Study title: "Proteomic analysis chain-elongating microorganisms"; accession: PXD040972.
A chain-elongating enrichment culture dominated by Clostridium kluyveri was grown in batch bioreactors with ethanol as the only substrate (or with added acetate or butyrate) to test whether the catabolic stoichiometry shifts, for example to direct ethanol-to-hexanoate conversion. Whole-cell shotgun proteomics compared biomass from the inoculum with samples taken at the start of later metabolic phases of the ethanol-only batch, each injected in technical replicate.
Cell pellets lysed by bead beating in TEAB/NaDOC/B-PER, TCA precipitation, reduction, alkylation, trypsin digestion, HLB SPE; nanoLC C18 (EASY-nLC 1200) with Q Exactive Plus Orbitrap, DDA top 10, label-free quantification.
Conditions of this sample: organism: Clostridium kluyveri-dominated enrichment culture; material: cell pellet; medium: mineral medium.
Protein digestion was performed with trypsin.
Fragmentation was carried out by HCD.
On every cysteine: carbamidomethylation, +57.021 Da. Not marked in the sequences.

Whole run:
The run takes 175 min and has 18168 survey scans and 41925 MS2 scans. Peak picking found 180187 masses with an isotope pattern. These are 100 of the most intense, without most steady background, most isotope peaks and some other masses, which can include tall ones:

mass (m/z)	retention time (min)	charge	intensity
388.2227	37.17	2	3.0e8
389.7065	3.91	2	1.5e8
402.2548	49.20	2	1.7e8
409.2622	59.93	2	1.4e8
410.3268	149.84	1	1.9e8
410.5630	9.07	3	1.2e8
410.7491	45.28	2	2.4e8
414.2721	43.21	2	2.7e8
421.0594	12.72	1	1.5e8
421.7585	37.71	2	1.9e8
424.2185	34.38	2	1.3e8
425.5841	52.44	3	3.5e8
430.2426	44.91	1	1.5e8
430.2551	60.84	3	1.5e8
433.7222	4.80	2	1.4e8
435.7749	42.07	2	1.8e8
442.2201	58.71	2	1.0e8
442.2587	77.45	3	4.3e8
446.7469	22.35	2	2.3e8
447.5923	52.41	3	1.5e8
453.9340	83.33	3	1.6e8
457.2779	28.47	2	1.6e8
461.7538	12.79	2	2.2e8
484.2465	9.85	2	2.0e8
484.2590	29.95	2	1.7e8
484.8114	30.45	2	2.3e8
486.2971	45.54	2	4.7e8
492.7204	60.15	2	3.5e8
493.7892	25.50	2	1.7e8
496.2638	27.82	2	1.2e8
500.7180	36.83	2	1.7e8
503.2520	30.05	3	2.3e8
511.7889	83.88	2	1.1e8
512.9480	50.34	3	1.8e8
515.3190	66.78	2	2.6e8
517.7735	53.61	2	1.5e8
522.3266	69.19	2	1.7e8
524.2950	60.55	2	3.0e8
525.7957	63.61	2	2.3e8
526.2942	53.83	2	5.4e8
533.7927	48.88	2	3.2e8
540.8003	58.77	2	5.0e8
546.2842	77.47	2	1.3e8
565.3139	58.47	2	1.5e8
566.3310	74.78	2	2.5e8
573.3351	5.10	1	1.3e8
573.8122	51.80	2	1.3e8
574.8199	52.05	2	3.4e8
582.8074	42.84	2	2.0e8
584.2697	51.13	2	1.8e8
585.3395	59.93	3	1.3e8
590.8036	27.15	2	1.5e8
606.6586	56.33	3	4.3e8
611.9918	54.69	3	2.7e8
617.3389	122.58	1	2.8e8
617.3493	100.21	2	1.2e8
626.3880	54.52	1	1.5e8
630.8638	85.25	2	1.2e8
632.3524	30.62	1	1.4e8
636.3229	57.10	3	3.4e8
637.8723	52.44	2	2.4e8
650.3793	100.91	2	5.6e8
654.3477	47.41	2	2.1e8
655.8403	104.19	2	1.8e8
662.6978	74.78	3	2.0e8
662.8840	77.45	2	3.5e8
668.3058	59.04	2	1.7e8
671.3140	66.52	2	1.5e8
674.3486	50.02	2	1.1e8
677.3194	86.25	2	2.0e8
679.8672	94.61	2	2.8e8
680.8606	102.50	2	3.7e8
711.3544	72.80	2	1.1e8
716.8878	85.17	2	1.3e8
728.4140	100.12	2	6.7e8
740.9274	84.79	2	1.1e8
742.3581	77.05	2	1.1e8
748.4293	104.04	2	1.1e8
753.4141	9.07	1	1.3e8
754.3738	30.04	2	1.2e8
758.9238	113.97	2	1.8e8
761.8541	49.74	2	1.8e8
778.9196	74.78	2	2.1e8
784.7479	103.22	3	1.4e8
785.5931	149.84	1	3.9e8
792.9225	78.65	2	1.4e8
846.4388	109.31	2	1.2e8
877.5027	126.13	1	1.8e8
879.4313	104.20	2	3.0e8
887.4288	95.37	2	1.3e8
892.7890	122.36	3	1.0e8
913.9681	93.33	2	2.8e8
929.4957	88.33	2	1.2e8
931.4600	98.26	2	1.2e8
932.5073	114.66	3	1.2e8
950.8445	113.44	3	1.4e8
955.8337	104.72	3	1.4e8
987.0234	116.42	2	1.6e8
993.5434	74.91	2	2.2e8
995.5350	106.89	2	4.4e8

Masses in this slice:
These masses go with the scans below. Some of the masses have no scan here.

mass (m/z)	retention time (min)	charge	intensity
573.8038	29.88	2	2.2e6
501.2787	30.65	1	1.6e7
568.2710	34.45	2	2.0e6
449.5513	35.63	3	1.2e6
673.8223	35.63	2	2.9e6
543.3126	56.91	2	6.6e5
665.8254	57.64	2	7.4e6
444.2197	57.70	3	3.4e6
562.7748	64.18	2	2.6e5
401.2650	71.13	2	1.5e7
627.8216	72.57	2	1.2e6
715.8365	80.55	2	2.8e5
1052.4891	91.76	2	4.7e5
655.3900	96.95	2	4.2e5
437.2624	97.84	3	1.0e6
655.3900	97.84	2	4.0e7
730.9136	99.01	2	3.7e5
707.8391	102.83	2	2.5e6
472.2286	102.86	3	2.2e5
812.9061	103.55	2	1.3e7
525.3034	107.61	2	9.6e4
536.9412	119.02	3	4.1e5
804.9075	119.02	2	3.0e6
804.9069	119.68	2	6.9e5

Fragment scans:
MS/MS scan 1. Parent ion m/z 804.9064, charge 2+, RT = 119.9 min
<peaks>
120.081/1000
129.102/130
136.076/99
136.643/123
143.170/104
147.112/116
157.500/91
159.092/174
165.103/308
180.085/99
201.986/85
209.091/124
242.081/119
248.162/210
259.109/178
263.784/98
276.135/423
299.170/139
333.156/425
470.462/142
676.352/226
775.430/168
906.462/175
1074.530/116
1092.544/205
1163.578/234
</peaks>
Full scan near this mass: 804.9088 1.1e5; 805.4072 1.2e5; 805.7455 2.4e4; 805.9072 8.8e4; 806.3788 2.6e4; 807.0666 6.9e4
Ions assigned:
147.112	y1
248.162	y2
676.352	y6
775.430	y7
906.462	y8
1092.544	y9
1163.578	y10
276.135	b2
333.156	b3
129.102	y1-H2O
1074.530	y9-H2O
259.109	b2-NH3
299.170	QGL internal
120.081	imm(F)
159.092	imm(W)
Call: FQGLAWMVAELDTK [99%]

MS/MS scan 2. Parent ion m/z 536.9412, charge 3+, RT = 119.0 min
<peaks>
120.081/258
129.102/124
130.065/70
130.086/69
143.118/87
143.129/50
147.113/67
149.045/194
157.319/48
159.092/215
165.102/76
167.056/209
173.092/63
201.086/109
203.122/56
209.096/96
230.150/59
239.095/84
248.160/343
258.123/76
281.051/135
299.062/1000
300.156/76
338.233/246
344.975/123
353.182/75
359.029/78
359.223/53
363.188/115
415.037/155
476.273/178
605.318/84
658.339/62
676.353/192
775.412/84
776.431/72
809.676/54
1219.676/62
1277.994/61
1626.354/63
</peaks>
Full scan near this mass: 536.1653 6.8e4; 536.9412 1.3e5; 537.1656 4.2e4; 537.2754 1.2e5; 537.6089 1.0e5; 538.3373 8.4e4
The same neutral mass as scan 1, at another charge. Shared peaks include scan 1's y1, y2 and y6.
Ions assigned:
147.113	y1
248.160	y2
363.188	y3
476.273	y4
605.318	y5
676.353	y6
129.102	y1-H2O
130.086	y1-NH3
230.150	y2-H2O
173.092	y3-H2O²⁺
658.339	y6-H2O
258.123	b2-H2O
300.156	VAE internal
120.081	imm(F)
159.092	imm(W)
Call: FQGLAWMVAELDTK [99%]

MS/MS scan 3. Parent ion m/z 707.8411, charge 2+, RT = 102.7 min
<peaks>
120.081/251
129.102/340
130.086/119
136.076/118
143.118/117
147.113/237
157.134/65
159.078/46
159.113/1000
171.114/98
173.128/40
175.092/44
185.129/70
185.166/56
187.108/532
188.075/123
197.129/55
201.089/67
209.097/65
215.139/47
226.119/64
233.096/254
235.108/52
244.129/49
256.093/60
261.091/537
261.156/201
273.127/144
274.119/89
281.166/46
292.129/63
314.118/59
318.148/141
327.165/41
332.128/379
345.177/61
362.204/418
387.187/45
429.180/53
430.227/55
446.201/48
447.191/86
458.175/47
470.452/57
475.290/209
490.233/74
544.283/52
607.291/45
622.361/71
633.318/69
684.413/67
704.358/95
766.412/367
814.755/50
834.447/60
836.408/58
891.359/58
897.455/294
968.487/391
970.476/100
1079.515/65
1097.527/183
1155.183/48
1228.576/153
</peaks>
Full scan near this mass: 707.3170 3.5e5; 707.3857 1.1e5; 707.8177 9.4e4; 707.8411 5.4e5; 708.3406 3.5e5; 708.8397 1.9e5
Ions assigned:
147.113	y1
261.156	y2
362.204	y3
475.290	y4
622.361	y5
766.412	y7
897.455	y8
968.487	y9
1097.527	y10
1228.576	y11
187.108	b2
318.148	b3
447.191	b4
129.102	y1-H2O
130.086	y1-NH3
244.129	y2-NH3
345.177	y3-NH3
1079.515	y10-H2O
429.180	b4-H2O
159.113	a2
197.129	LT-H2O internal
201.089	EA internal
215.139	LT internal
233.096	ME-CO internal
235.108	SF internal
261.091	ME internal
274.119	GSF-H2O internal
292.129	GSF internal
314.118	MEA-H2O internal
332.128	MEA internal
120.081	imm(F)
Call: SVMEAMGSFLTNK [99%]

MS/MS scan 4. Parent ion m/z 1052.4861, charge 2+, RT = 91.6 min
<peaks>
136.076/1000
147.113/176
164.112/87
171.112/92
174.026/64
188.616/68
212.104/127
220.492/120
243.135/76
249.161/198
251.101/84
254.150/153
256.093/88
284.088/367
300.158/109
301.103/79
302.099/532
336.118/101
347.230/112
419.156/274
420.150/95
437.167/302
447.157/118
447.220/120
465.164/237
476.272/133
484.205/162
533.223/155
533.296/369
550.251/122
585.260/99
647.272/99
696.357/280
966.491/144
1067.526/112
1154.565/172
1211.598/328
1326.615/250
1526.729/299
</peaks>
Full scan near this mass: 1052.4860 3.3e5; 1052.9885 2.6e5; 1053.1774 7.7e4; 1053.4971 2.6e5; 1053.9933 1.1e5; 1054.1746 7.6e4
Ions assigned:
147.113	y1
347.230	y3
476.272	y4
533.296	y5
696.357	y6
966.491	y9
1067.526	y10
1154.565	y11
1211.598	y12
1326.615	y13
1526.729	y15
302.099	b3
465.164	b4
284.088	b3-H2O
447.157	b4-H2O
647.272	b6-H2O
437.167	a4
336.118	GDY internal
136.076	imm(Y)
Call: EGDYISLDGSTGNVYGESIK [99%]

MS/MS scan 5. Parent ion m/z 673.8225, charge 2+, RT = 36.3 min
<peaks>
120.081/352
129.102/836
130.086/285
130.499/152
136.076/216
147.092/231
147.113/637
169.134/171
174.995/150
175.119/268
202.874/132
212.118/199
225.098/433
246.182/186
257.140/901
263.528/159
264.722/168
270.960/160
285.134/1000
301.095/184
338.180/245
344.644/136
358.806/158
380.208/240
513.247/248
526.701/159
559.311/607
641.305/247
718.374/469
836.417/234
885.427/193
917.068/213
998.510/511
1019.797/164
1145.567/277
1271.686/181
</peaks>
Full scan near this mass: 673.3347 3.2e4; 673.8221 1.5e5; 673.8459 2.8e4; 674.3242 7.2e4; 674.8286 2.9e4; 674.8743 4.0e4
Ions assigned:
147.113	y1
246.182	y2
559.311	y5
285.134	b2
513.247	b4
641.305	b5
129.102	y1-H2O
130.086	y1-NH3
380.208	b3-H2O
257.140	a2
120.081	imm(F)
Call: HFLDQM[+15.9949]PDTVK [99%]

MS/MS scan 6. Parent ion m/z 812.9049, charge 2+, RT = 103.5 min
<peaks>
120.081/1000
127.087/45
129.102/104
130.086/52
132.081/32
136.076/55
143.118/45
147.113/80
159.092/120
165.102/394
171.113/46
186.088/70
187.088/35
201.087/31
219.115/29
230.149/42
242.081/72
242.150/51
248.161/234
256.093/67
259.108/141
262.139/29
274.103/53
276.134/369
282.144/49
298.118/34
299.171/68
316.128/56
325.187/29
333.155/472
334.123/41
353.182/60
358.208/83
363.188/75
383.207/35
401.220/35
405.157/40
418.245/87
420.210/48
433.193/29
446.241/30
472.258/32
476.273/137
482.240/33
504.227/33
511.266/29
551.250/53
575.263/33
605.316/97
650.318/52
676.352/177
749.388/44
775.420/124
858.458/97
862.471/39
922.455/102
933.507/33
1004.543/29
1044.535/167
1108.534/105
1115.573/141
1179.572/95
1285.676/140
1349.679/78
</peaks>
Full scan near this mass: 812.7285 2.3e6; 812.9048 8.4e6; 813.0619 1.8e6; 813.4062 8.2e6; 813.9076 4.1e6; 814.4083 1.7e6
Against scan 2, this peptide measures about 15.99 Da heavier. The peaks in common include that scan's y1, y2, y3, y4, y5 and y6.
Ions assigned:
147.113	y1
248.161	y2
363.188	y3
476.273	y4
605.316	y5
676.352	y6
775.420	y7
922.455	y8
1108.534	y9
1179.572	y10
1349.679	y12
276.134	b2
333.155	b3
446.241	b4
129.102	y1-H2O
130.086	y1-NH3
230.149	y2-H2O
858.458	y8-CH4SO
1044.535	y9-CH4SO
1115.573	y10-CH4SO
1285.676	y12-CH4SO
259.108	b2-NH3
316.128	b3-NH3
418.245	a4
143.118	GL-CO internal
171.113	GL internal
186.088	QG internal
201.087	AE internal
242.150	GLA internal
299.171	QGL internal
334.123	WM[+15.9949] internal
405.157	AWM[+15.9949] internal
433.193	WM[+15.9949]V internal
504.227	AWM[+15.9949]V internal
120.081	imm(F)
159.092	imm(W)
Call: FQGLAWM[+15.9949]VAELDTK [99%]

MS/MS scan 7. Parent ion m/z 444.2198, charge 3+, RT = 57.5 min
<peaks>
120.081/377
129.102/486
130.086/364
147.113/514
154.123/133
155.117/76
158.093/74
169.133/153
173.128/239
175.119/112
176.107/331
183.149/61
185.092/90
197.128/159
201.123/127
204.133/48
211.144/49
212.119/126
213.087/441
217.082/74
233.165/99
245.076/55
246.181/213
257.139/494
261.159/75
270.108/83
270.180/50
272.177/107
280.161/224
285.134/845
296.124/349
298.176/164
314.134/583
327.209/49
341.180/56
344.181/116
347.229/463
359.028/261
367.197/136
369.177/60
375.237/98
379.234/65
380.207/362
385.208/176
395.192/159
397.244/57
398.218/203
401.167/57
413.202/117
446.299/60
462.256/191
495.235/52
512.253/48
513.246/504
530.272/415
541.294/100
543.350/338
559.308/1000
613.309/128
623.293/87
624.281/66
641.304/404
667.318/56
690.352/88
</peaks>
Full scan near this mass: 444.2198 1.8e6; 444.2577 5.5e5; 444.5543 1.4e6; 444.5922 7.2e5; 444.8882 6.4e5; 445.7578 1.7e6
Against scan 5, the neutral mass is about 15.99 Da lighter. The peaks in common include that scan's b2, b4, b5, y1, y2 and y5.
Ions assigned:
147.113	y1
246.181	y2
347.229	y3
462.256	y4
559.308	y5
280.161	y5²⁺
690.352	y6
285.134	b2
398.218	b3
513.246	b4
641.304	b5
129.102	y1-H2O
130.086	y1-NH3
541.294	y5-H2O
380.207	b3-H2O
495.235	b4-H2O
623.293	b5-H2O
624.281	b5-NH3
257.139	a2
613.309	a5
173.128	TV-CO internal
185.092	PD-CO internal
201.123	TV internal
213.087	PD internal
217.082	DT internal
233.165	FL-CO internal
261.159	FL internal
296.124	PDT-H2O internal
314.134	PDT internal
413.202	PDTV internal
120.081	imm(F)
Call: HFLDQMPDTVK [99%]

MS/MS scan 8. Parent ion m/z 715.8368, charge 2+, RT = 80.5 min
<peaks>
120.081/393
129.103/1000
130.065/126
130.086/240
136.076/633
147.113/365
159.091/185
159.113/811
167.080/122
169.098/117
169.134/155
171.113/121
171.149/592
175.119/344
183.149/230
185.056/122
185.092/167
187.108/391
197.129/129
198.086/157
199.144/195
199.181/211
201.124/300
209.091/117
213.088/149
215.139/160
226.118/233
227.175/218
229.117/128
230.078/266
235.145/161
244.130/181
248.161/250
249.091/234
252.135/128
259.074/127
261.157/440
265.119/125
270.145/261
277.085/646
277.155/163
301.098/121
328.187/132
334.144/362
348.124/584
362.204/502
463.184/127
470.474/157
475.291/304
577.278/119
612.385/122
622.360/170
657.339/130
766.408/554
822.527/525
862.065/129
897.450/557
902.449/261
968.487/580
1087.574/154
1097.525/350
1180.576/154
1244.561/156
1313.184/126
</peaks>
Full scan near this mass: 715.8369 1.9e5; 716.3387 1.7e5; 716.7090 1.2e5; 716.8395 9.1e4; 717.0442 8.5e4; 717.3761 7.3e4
Compared with scan 3, this peptide measures about 15.99 Da heavier. The peaks in common include that scan's y2, y3, y4, y5, y7, y8, y9 and y10. Moved by the same mass: scan 3's b3 to 334.144, b4 to 463.184, y11 to 1244.561.
Ions assigned:
147.113	y1
261.157	y2
362.204	y3
475.291	y4
622.360	y5
766.408	y7
897.450	y8
968.487	y9
1097.525	y10
1244.561	y11
187.108	b2
334.144	b3
463.184	b4
129.103	y1-H2O
130.086	y1-NH3
244.130	y2-NH3
169.098	b2-H2O
270.145	b3-CH4SO
159.113	a2
348.124	M[+15.9949]EA internal
120.081	imm(F)
Call: SVM[+15.9949]EAMGSFLTNK [99%]

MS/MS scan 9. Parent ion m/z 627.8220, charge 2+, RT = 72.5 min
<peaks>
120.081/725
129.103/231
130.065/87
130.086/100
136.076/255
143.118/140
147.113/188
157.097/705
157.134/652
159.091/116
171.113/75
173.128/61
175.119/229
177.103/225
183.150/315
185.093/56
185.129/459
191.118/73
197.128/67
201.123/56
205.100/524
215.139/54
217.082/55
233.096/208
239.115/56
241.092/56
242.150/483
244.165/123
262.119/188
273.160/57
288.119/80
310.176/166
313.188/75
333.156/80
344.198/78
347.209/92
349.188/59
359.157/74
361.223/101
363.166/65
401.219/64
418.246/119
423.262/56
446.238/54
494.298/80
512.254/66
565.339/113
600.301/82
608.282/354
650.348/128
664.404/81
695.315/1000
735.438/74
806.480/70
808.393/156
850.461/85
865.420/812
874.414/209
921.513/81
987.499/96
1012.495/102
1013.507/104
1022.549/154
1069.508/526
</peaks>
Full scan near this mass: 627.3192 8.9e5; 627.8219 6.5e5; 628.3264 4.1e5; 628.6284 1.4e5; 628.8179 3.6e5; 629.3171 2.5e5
Ions assigned:
147.113	y1
310.176	y2
423.262	y3
494.298	y4
565.339	y5
664.404	y6
735.438	y7
806.480	y8
921.513	y9
1022.549	y10
233.096	b2
129.103	y1-H2O
130.086	y1-NH3
205.100	a2
136.076	imm(Y)
Call: TMTDAAVAAIYK [99%]

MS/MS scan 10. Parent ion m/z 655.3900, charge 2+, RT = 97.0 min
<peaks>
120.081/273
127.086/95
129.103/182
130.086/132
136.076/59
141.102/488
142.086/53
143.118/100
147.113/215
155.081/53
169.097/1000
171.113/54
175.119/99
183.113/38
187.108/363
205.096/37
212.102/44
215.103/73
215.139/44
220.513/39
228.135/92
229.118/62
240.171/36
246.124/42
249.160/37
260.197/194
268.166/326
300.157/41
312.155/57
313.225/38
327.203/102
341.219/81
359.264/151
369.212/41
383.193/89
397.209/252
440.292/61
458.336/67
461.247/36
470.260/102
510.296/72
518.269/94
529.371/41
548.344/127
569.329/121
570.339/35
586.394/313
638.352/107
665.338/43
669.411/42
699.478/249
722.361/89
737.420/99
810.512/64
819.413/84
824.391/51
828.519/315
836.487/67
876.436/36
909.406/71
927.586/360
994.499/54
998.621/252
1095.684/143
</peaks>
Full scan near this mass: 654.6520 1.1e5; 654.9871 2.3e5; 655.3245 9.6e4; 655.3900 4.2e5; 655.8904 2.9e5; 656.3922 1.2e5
Ions assigned:
147.113	y1
260.197	y2
359.264	y3
458.336	y4
529.371	y5
586.394	y6
699.478	y7
828.519	y8
927.586	y9
998.621	y10
1095.684	y11
548.344	y11²⁺
215.103	b2
312.155	b3
383.193	b4
129.103	y1-H2O
130.086	y1-NH3
810.512	y8-H2O
187.108	a2
228.135	GAV internal
268.166	VPA internal
300.157	AVE internal
327.203	GAVV internal
341.219	LGAV internal
397.209	PAVE internal
510.296	PAVEL internal
Call: DVPAVELGAVVIK [99%]

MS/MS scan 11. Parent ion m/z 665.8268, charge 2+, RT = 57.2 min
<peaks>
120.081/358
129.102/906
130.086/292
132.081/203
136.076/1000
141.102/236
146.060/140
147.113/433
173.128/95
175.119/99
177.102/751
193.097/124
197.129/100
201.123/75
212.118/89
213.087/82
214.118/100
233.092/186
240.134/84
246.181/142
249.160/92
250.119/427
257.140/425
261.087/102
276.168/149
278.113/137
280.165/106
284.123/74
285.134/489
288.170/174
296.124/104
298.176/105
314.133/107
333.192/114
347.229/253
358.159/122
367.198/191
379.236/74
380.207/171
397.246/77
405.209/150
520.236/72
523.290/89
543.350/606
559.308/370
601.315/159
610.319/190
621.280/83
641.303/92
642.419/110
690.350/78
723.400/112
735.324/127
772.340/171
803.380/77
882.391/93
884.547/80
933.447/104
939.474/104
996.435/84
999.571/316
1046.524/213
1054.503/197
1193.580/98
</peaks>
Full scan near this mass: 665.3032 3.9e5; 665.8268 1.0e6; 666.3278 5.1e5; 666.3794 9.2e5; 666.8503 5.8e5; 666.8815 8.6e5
Same neutral mass as scan 7, at another charge and at about the same time. The peaks in common include scan 7's b2, b5, y1, y2, y3, y5 and y6.
Ions assigned:
147.113	y1
246.181	y2
347.229	y3
559.308	y5
690.350	y6
1046.524	y9
1193.580	y10
285.134	b2
641.303	b5
772.340	b6
129.102	y1-H2O
130.086	y1-NH3
380.207	b3-H2O
257.140	a2
296.124	PDT-H2O internal
314.133	PDT internal
120.081	imm(F)
Call: HFLDQMPDTVK [99%]

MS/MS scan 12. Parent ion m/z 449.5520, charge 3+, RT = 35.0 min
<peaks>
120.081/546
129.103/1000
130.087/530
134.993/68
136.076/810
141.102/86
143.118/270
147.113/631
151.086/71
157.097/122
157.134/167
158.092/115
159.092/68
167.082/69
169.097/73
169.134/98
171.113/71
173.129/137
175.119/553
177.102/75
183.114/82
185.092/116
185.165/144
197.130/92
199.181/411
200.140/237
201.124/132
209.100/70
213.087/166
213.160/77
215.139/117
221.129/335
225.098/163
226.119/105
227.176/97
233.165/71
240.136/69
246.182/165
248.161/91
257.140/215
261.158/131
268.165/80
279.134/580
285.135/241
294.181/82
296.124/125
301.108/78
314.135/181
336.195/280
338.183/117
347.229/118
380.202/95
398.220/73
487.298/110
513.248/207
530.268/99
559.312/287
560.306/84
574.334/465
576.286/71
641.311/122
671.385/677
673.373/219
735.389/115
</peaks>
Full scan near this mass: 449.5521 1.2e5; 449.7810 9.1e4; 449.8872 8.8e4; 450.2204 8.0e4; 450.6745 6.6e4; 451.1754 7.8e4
Same neutral mass as scan 5, at another charge. Recurring here: scan 5's b2, b4, b5, y1, y2 and y5.
Ions assigned:
147.113	y1
246.182	y2
347.229	y3
559.312	y5
285.135	b2
398.220	b3
513.248	b4
641.311	b5
129.103	y1-H2O
130.087	y1-NH3
257.140	a2
296.124	PDT-H2O internal
314.135	PDT internal
120.081	imm(F)
Call: HFLDQM[+15.9949]PDTVK [99%]

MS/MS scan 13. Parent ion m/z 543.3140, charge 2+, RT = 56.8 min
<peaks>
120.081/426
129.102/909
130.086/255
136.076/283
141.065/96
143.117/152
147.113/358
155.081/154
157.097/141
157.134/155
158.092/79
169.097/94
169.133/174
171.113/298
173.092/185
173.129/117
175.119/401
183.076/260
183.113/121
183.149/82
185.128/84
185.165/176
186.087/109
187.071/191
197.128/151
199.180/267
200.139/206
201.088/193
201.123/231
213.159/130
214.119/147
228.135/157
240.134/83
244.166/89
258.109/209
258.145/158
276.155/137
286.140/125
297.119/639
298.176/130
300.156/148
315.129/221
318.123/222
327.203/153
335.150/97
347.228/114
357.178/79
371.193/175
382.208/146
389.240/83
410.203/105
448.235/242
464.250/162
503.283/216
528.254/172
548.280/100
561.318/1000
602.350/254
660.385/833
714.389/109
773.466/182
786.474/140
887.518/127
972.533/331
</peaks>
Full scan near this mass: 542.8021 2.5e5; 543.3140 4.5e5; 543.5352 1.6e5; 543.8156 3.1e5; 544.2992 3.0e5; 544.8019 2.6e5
Ions assigned:
147.113	y1
276.155	y2
389.240	y3
503.283	y4
602.350	y5
786.474	y7
972.533	y9
171.113	b2
300.156	b3
371.193	b4
129.102	y1-H2O
130.086	y1-NH3
258.145	y2-H2O
143.117	a2
Call: IGEAIVNIEK [99%]

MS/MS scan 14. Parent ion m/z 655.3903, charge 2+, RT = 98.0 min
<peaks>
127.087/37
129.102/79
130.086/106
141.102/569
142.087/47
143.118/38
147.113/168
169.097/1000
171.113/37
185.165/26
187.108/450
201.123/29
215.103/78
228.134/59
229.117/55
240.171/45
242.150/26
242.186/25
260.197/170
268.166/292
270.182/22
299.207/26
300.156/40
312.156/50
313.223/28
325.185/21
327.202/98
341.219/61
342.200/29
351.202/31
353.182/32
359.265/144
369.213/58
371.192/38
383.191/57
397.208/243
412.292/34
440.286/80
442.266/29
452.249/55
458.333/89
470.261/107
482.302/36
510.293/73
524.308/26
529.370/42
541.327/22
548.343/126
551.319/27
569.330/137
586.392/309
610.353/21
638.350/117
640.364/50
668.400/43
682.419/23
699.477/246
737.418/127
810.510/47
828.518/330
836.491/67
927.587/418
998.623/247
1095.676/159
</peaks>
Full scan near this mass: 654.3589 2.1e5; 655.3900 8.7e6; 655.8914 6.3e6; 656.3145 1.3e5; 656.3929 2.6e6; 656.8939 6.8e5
Same precursor as scan 10. Recurring here: scan 10's y5, y6, y7, y8, y9, y10, y11 and y11²⁺.
Ions assigned:
147.113	y1
260.197	y2
359.265	y3
458.333	y4
529.370	y5
586.392	y6
699.477	y7
828.518	y8
927.587	y9
998.623	y10
1095.676	y11
548.343	y11²⁺
215.103	b2
312.156	b3
383.191	b4
129.102	y1-H2O
130.086	y1-NH3
242.186	y2-H2O
810.510	y8-H2O
187.108	a2
141.102	PA-CO internal
143.118	AV-CO internal
169.097	PA internal
171.113	AV internal
201.123	VE-CO internal
228.134	GAV internal
229.117	VE internal
242.150	LGA internal
268.166	VPA internal
270.182	AVV internal
300.156	AVE internal
327.202	GAVV internal
341.219	LGAV internal
342.200	VEL internal
371.192	ELGA internal
397.208	PAVE internal
510.293	PAVEL internal
Call: DVPAVELGAVVIK [99%]

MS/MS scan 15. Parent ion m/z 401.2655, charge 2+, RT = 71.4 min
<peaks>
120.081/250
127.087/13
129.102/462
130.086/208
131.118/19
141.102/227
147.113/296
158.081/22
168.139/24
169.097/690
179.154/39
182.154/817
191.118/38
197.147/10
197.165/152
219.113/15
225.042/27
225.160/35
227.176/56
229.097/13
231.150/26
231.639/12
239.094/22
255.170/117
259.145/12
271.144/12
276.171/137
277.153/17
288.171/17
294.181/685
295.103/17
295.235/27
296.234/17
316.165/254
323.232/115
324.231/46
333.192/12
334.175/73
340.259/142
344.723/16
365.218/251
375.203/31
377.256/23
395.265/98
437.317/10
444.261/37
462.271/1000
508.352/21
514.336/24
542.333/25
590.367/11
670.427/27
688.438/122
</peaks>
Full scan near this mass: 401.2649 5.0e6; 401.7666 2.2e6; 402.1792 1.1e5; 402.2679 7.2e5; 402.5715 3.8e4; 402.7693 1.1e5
Ions assigned:
147.113	y1
294.181	y2
365.218	y3
462.271	y4
231.639	y4²⁺
688.438	y6
344.723	y6²⁺
227.176	b2
340.259	b3
437.317	b4
508.352	b5
129.102	y1-H2O
130.086	y1-NH3
276.171	y2-H2O
277.153	y2-NH3
444.261	y4-H2O
141.102	PA-CO internal
169.097	PA internal
191.118	AF-CO internal
219.113	AF internal
316.165	PAF internal
324.231	LIP internal
395.265	LIPA internal
120.081	imm(F)
Call: ILIPAFK [99%]

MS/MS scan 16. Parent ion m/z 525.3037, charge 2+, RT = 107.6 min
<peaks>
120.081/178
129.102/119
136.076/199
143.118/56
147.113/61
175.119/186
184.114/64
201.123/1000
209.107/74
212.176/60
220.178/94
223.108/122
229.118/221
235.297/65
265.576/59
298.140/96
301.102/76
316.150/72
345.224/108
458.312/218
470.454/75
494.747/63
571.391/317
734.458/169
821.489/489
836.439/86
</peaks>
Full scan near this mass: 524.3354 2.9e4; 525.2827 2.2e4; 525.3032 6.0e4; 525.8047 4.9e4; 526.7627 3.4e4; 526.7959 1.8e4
Ions assigned:
175.119	y1
345.224	y3
458.312	y4
571.391	y5
734.458	y6
821.489	y7
229.118	b2
316.150	b3
298.140	b3-H2O
201.123	a2
136.076	imm(Y)
Call: DLSYLLGIR [99%]

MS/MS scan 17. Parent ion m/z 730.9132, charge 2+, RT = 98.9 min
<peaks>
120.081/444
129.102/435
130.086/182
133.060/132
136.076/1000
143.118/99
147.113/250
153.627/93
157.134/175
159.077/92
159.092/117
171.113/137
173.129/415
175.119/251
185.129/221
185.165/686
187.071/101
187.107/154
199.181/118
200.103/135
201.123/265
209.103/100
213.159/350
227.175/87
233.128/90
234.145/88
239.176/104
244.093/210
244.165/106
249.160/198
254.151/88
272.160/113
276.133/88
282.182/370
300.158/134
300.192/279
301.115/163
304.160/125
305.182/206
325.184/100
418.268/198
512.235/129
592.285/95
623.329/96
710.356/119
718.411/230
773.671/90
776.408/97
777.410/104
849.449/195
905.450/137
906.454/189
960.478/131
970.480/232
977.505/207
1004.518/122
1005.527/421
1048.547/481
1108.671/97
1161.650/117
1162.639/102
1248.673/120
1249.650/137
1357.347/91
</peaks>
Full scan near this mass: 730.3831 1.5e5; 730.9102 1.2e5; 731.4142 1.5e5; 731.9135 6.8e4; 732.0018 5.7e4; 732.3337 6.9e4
Ions assigned:
147.113	y1
305.182	y3
418.268	y4
718.411	y7
849.449	y8
977.505	y9
1048.547	y10
1248.673	y12
213.159	b2
300.192	b3
129.102	y1-H2O
130.086	y1-NH3
960.478	y9-NH3
282.182	b3-H2O
185.165	a2
254.151	SIA-H2O internal
272.160	SIA internal
Call: LVSIAQMSNVLGTK [99%]

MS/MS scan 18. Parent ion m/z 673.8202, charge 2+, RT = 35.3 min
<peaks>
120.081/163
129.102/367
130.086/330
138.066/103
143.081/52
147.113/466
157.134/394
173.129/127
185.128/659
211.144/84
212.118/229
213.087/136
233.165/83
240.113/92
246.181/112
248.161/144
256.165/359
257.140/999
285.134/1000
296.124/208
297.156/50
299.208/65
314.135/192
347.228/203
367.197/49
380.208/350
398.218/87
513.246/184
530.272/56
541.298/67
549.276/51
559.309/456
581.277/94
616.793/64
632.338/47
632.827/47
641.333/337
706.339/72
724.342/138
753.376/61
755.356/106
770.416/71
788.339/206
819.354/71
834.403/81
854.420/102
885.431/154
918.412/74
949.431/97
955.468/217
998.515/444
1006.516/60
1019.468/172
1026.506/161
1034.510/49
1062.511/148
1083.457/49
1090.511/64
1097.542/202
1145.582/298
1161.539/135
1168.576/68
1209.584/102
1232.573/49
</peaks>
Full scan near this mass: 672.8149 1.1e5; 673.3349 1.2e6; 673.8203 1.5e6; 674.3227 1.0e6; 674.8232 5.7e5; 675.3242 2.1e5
Same precursor as scan 5. The peaks in common include scan 5's b2, b4, y1, y2 and y5.
Ions assigned:
147.113	y1
246.181	y2
347.228	y3
559.309	y5
706.339	y6
834.403	y7
949.431	y8
1062.511	y9
1209.584	y10
285.134	b2
398.218	b3
513.246	b4
788.339	b6
129.102	y1-H2O
130.086	y1-NH3
541.298	y5-H2O
885.431	y8-CH4SO
998.515	y9-CH4SO
1145.582	y10-CH4SO
380.208	b3-H2O
724.342	b6-CH4SO
1083.457	b9-H2O
257.140	a2
213.087	PD internal
296.124	PDT-H2O internal
314.135	PDT internal
120.081	imm(F)
Call: HFLDQM[+15.9949]PDTVK [90%]

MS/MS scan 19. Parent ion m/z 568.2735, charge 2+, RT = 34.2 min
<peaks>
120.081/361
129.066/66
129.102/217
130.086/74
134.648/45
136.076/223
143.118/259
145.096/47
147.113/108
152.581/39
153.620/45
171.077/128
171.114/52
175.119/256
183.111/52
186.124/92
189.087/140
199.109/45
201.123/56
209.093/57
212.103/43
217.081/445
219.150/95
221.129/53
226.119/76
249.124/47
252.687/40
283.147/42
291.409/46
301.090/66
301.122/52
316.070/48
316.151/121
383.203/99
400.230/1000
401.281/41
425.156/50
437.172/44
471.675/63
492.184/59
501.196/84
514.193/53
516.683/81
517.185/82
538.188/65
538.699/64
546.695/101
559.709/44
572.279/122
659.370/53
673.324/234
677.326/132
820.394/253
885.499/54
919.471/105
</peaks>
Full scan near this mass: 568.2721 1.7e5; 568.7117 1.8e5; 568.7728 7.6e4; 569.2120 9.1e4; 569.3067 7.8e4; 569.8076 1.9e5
Ions assigned:
175.119	y1
400.230	y3
572.279	y5
673.324	y6
820.394	y7
919.471	y8
217.081	b2
316.151	b3
383.203	y3-NH3
189.087	a2
221.129	FT-CO internal
226.119	PQ internal
249.124	FT internal
120.081	imm(F)
Call: TDVFTGDPQR [99%]

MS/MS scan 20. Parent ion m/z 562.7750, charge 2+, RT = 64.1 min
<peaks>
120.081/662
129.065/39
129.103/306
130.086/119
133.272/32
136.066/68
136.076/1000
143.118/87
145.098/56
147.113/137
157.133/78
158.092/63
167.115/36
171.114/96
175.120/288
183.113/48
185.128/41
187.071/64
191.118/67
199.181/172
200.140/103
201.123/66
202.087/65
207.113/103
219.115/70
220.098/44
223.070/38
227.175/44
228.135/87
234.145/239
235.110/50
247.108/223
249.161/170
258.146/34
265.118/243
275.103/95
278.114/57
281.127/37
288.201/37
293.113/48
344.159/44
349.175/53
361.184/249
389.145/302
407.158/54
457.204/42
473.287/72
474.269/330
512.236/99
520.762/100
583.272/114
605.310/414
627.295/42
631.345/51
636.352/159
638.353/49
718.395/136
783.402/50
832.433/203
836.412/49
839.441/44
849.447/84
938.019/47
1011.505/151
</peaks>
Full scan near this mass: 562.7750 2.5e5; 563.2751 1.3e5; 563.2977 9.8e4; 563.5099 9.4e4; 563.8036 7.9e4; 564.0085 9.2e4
Ions assigned:
175.120	y1
361.184	y3
474.269	y4
605.310	y5
718.395	y6
832.433	y7
293.113	b2
407.158	b3
158.092	y1-NH3
344.159	y3-NH3
275.103	b2-H2O
389.145	b3-H2O
265.118	a2
143.118	IG-CO internal
171.114	IG internal
187.071	GE internal
200.140	NL-CO internal
228.135	NL internal
278.114	YN internal
136.076	imm(Y)
Call: EYNLMIGER [99%]

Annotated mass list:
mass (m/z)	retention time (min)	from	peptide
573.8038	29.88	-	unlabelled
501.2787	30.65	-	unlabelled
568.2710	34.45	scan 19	TDVFTGDPQR
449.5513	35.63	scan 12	HFLDQM[+15.9949]PDTVK
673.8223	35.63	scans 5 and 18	HFLDQM[+15.9949]PDTVK
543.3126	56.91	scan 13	IGEAIVNIEK
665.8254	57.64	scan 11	HFLDQMPDTVK
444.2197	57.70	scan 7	HFLDQMPDTVK
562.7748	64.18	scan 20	EYNLMIGER
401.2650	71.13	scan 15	ILIPAFK
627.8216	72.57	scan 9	TMTDAAVAAIYK
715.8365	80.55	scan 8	SVM[+15.9949]EAMGSFLTNK
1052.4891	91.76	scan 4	EGDYISLDGSTGNVYGESIK
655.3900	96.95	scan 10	DVPAVELGAVVIK
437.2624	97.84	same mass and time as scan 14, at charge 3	DVPAVELGAVVIK
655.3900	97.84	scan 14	DVPAVELGAVVIK
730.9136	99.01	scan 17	LVSIAQMSNVLGTK
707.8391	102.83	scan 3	SVMEAMGSFLTNK
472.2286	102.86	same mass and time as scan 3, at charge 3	SVMEAMGSFLTNK
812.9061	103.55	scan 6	FQGLAWM[+15.9949]VAELDTK
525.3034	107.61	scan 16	DLSYLLGIR
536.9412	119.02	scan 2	FQGLAWMVAELDTK
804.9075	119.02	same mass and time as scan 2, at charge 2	FQGLAWMVAELDTK
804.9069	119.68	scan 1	FQGLAWMVAELDTK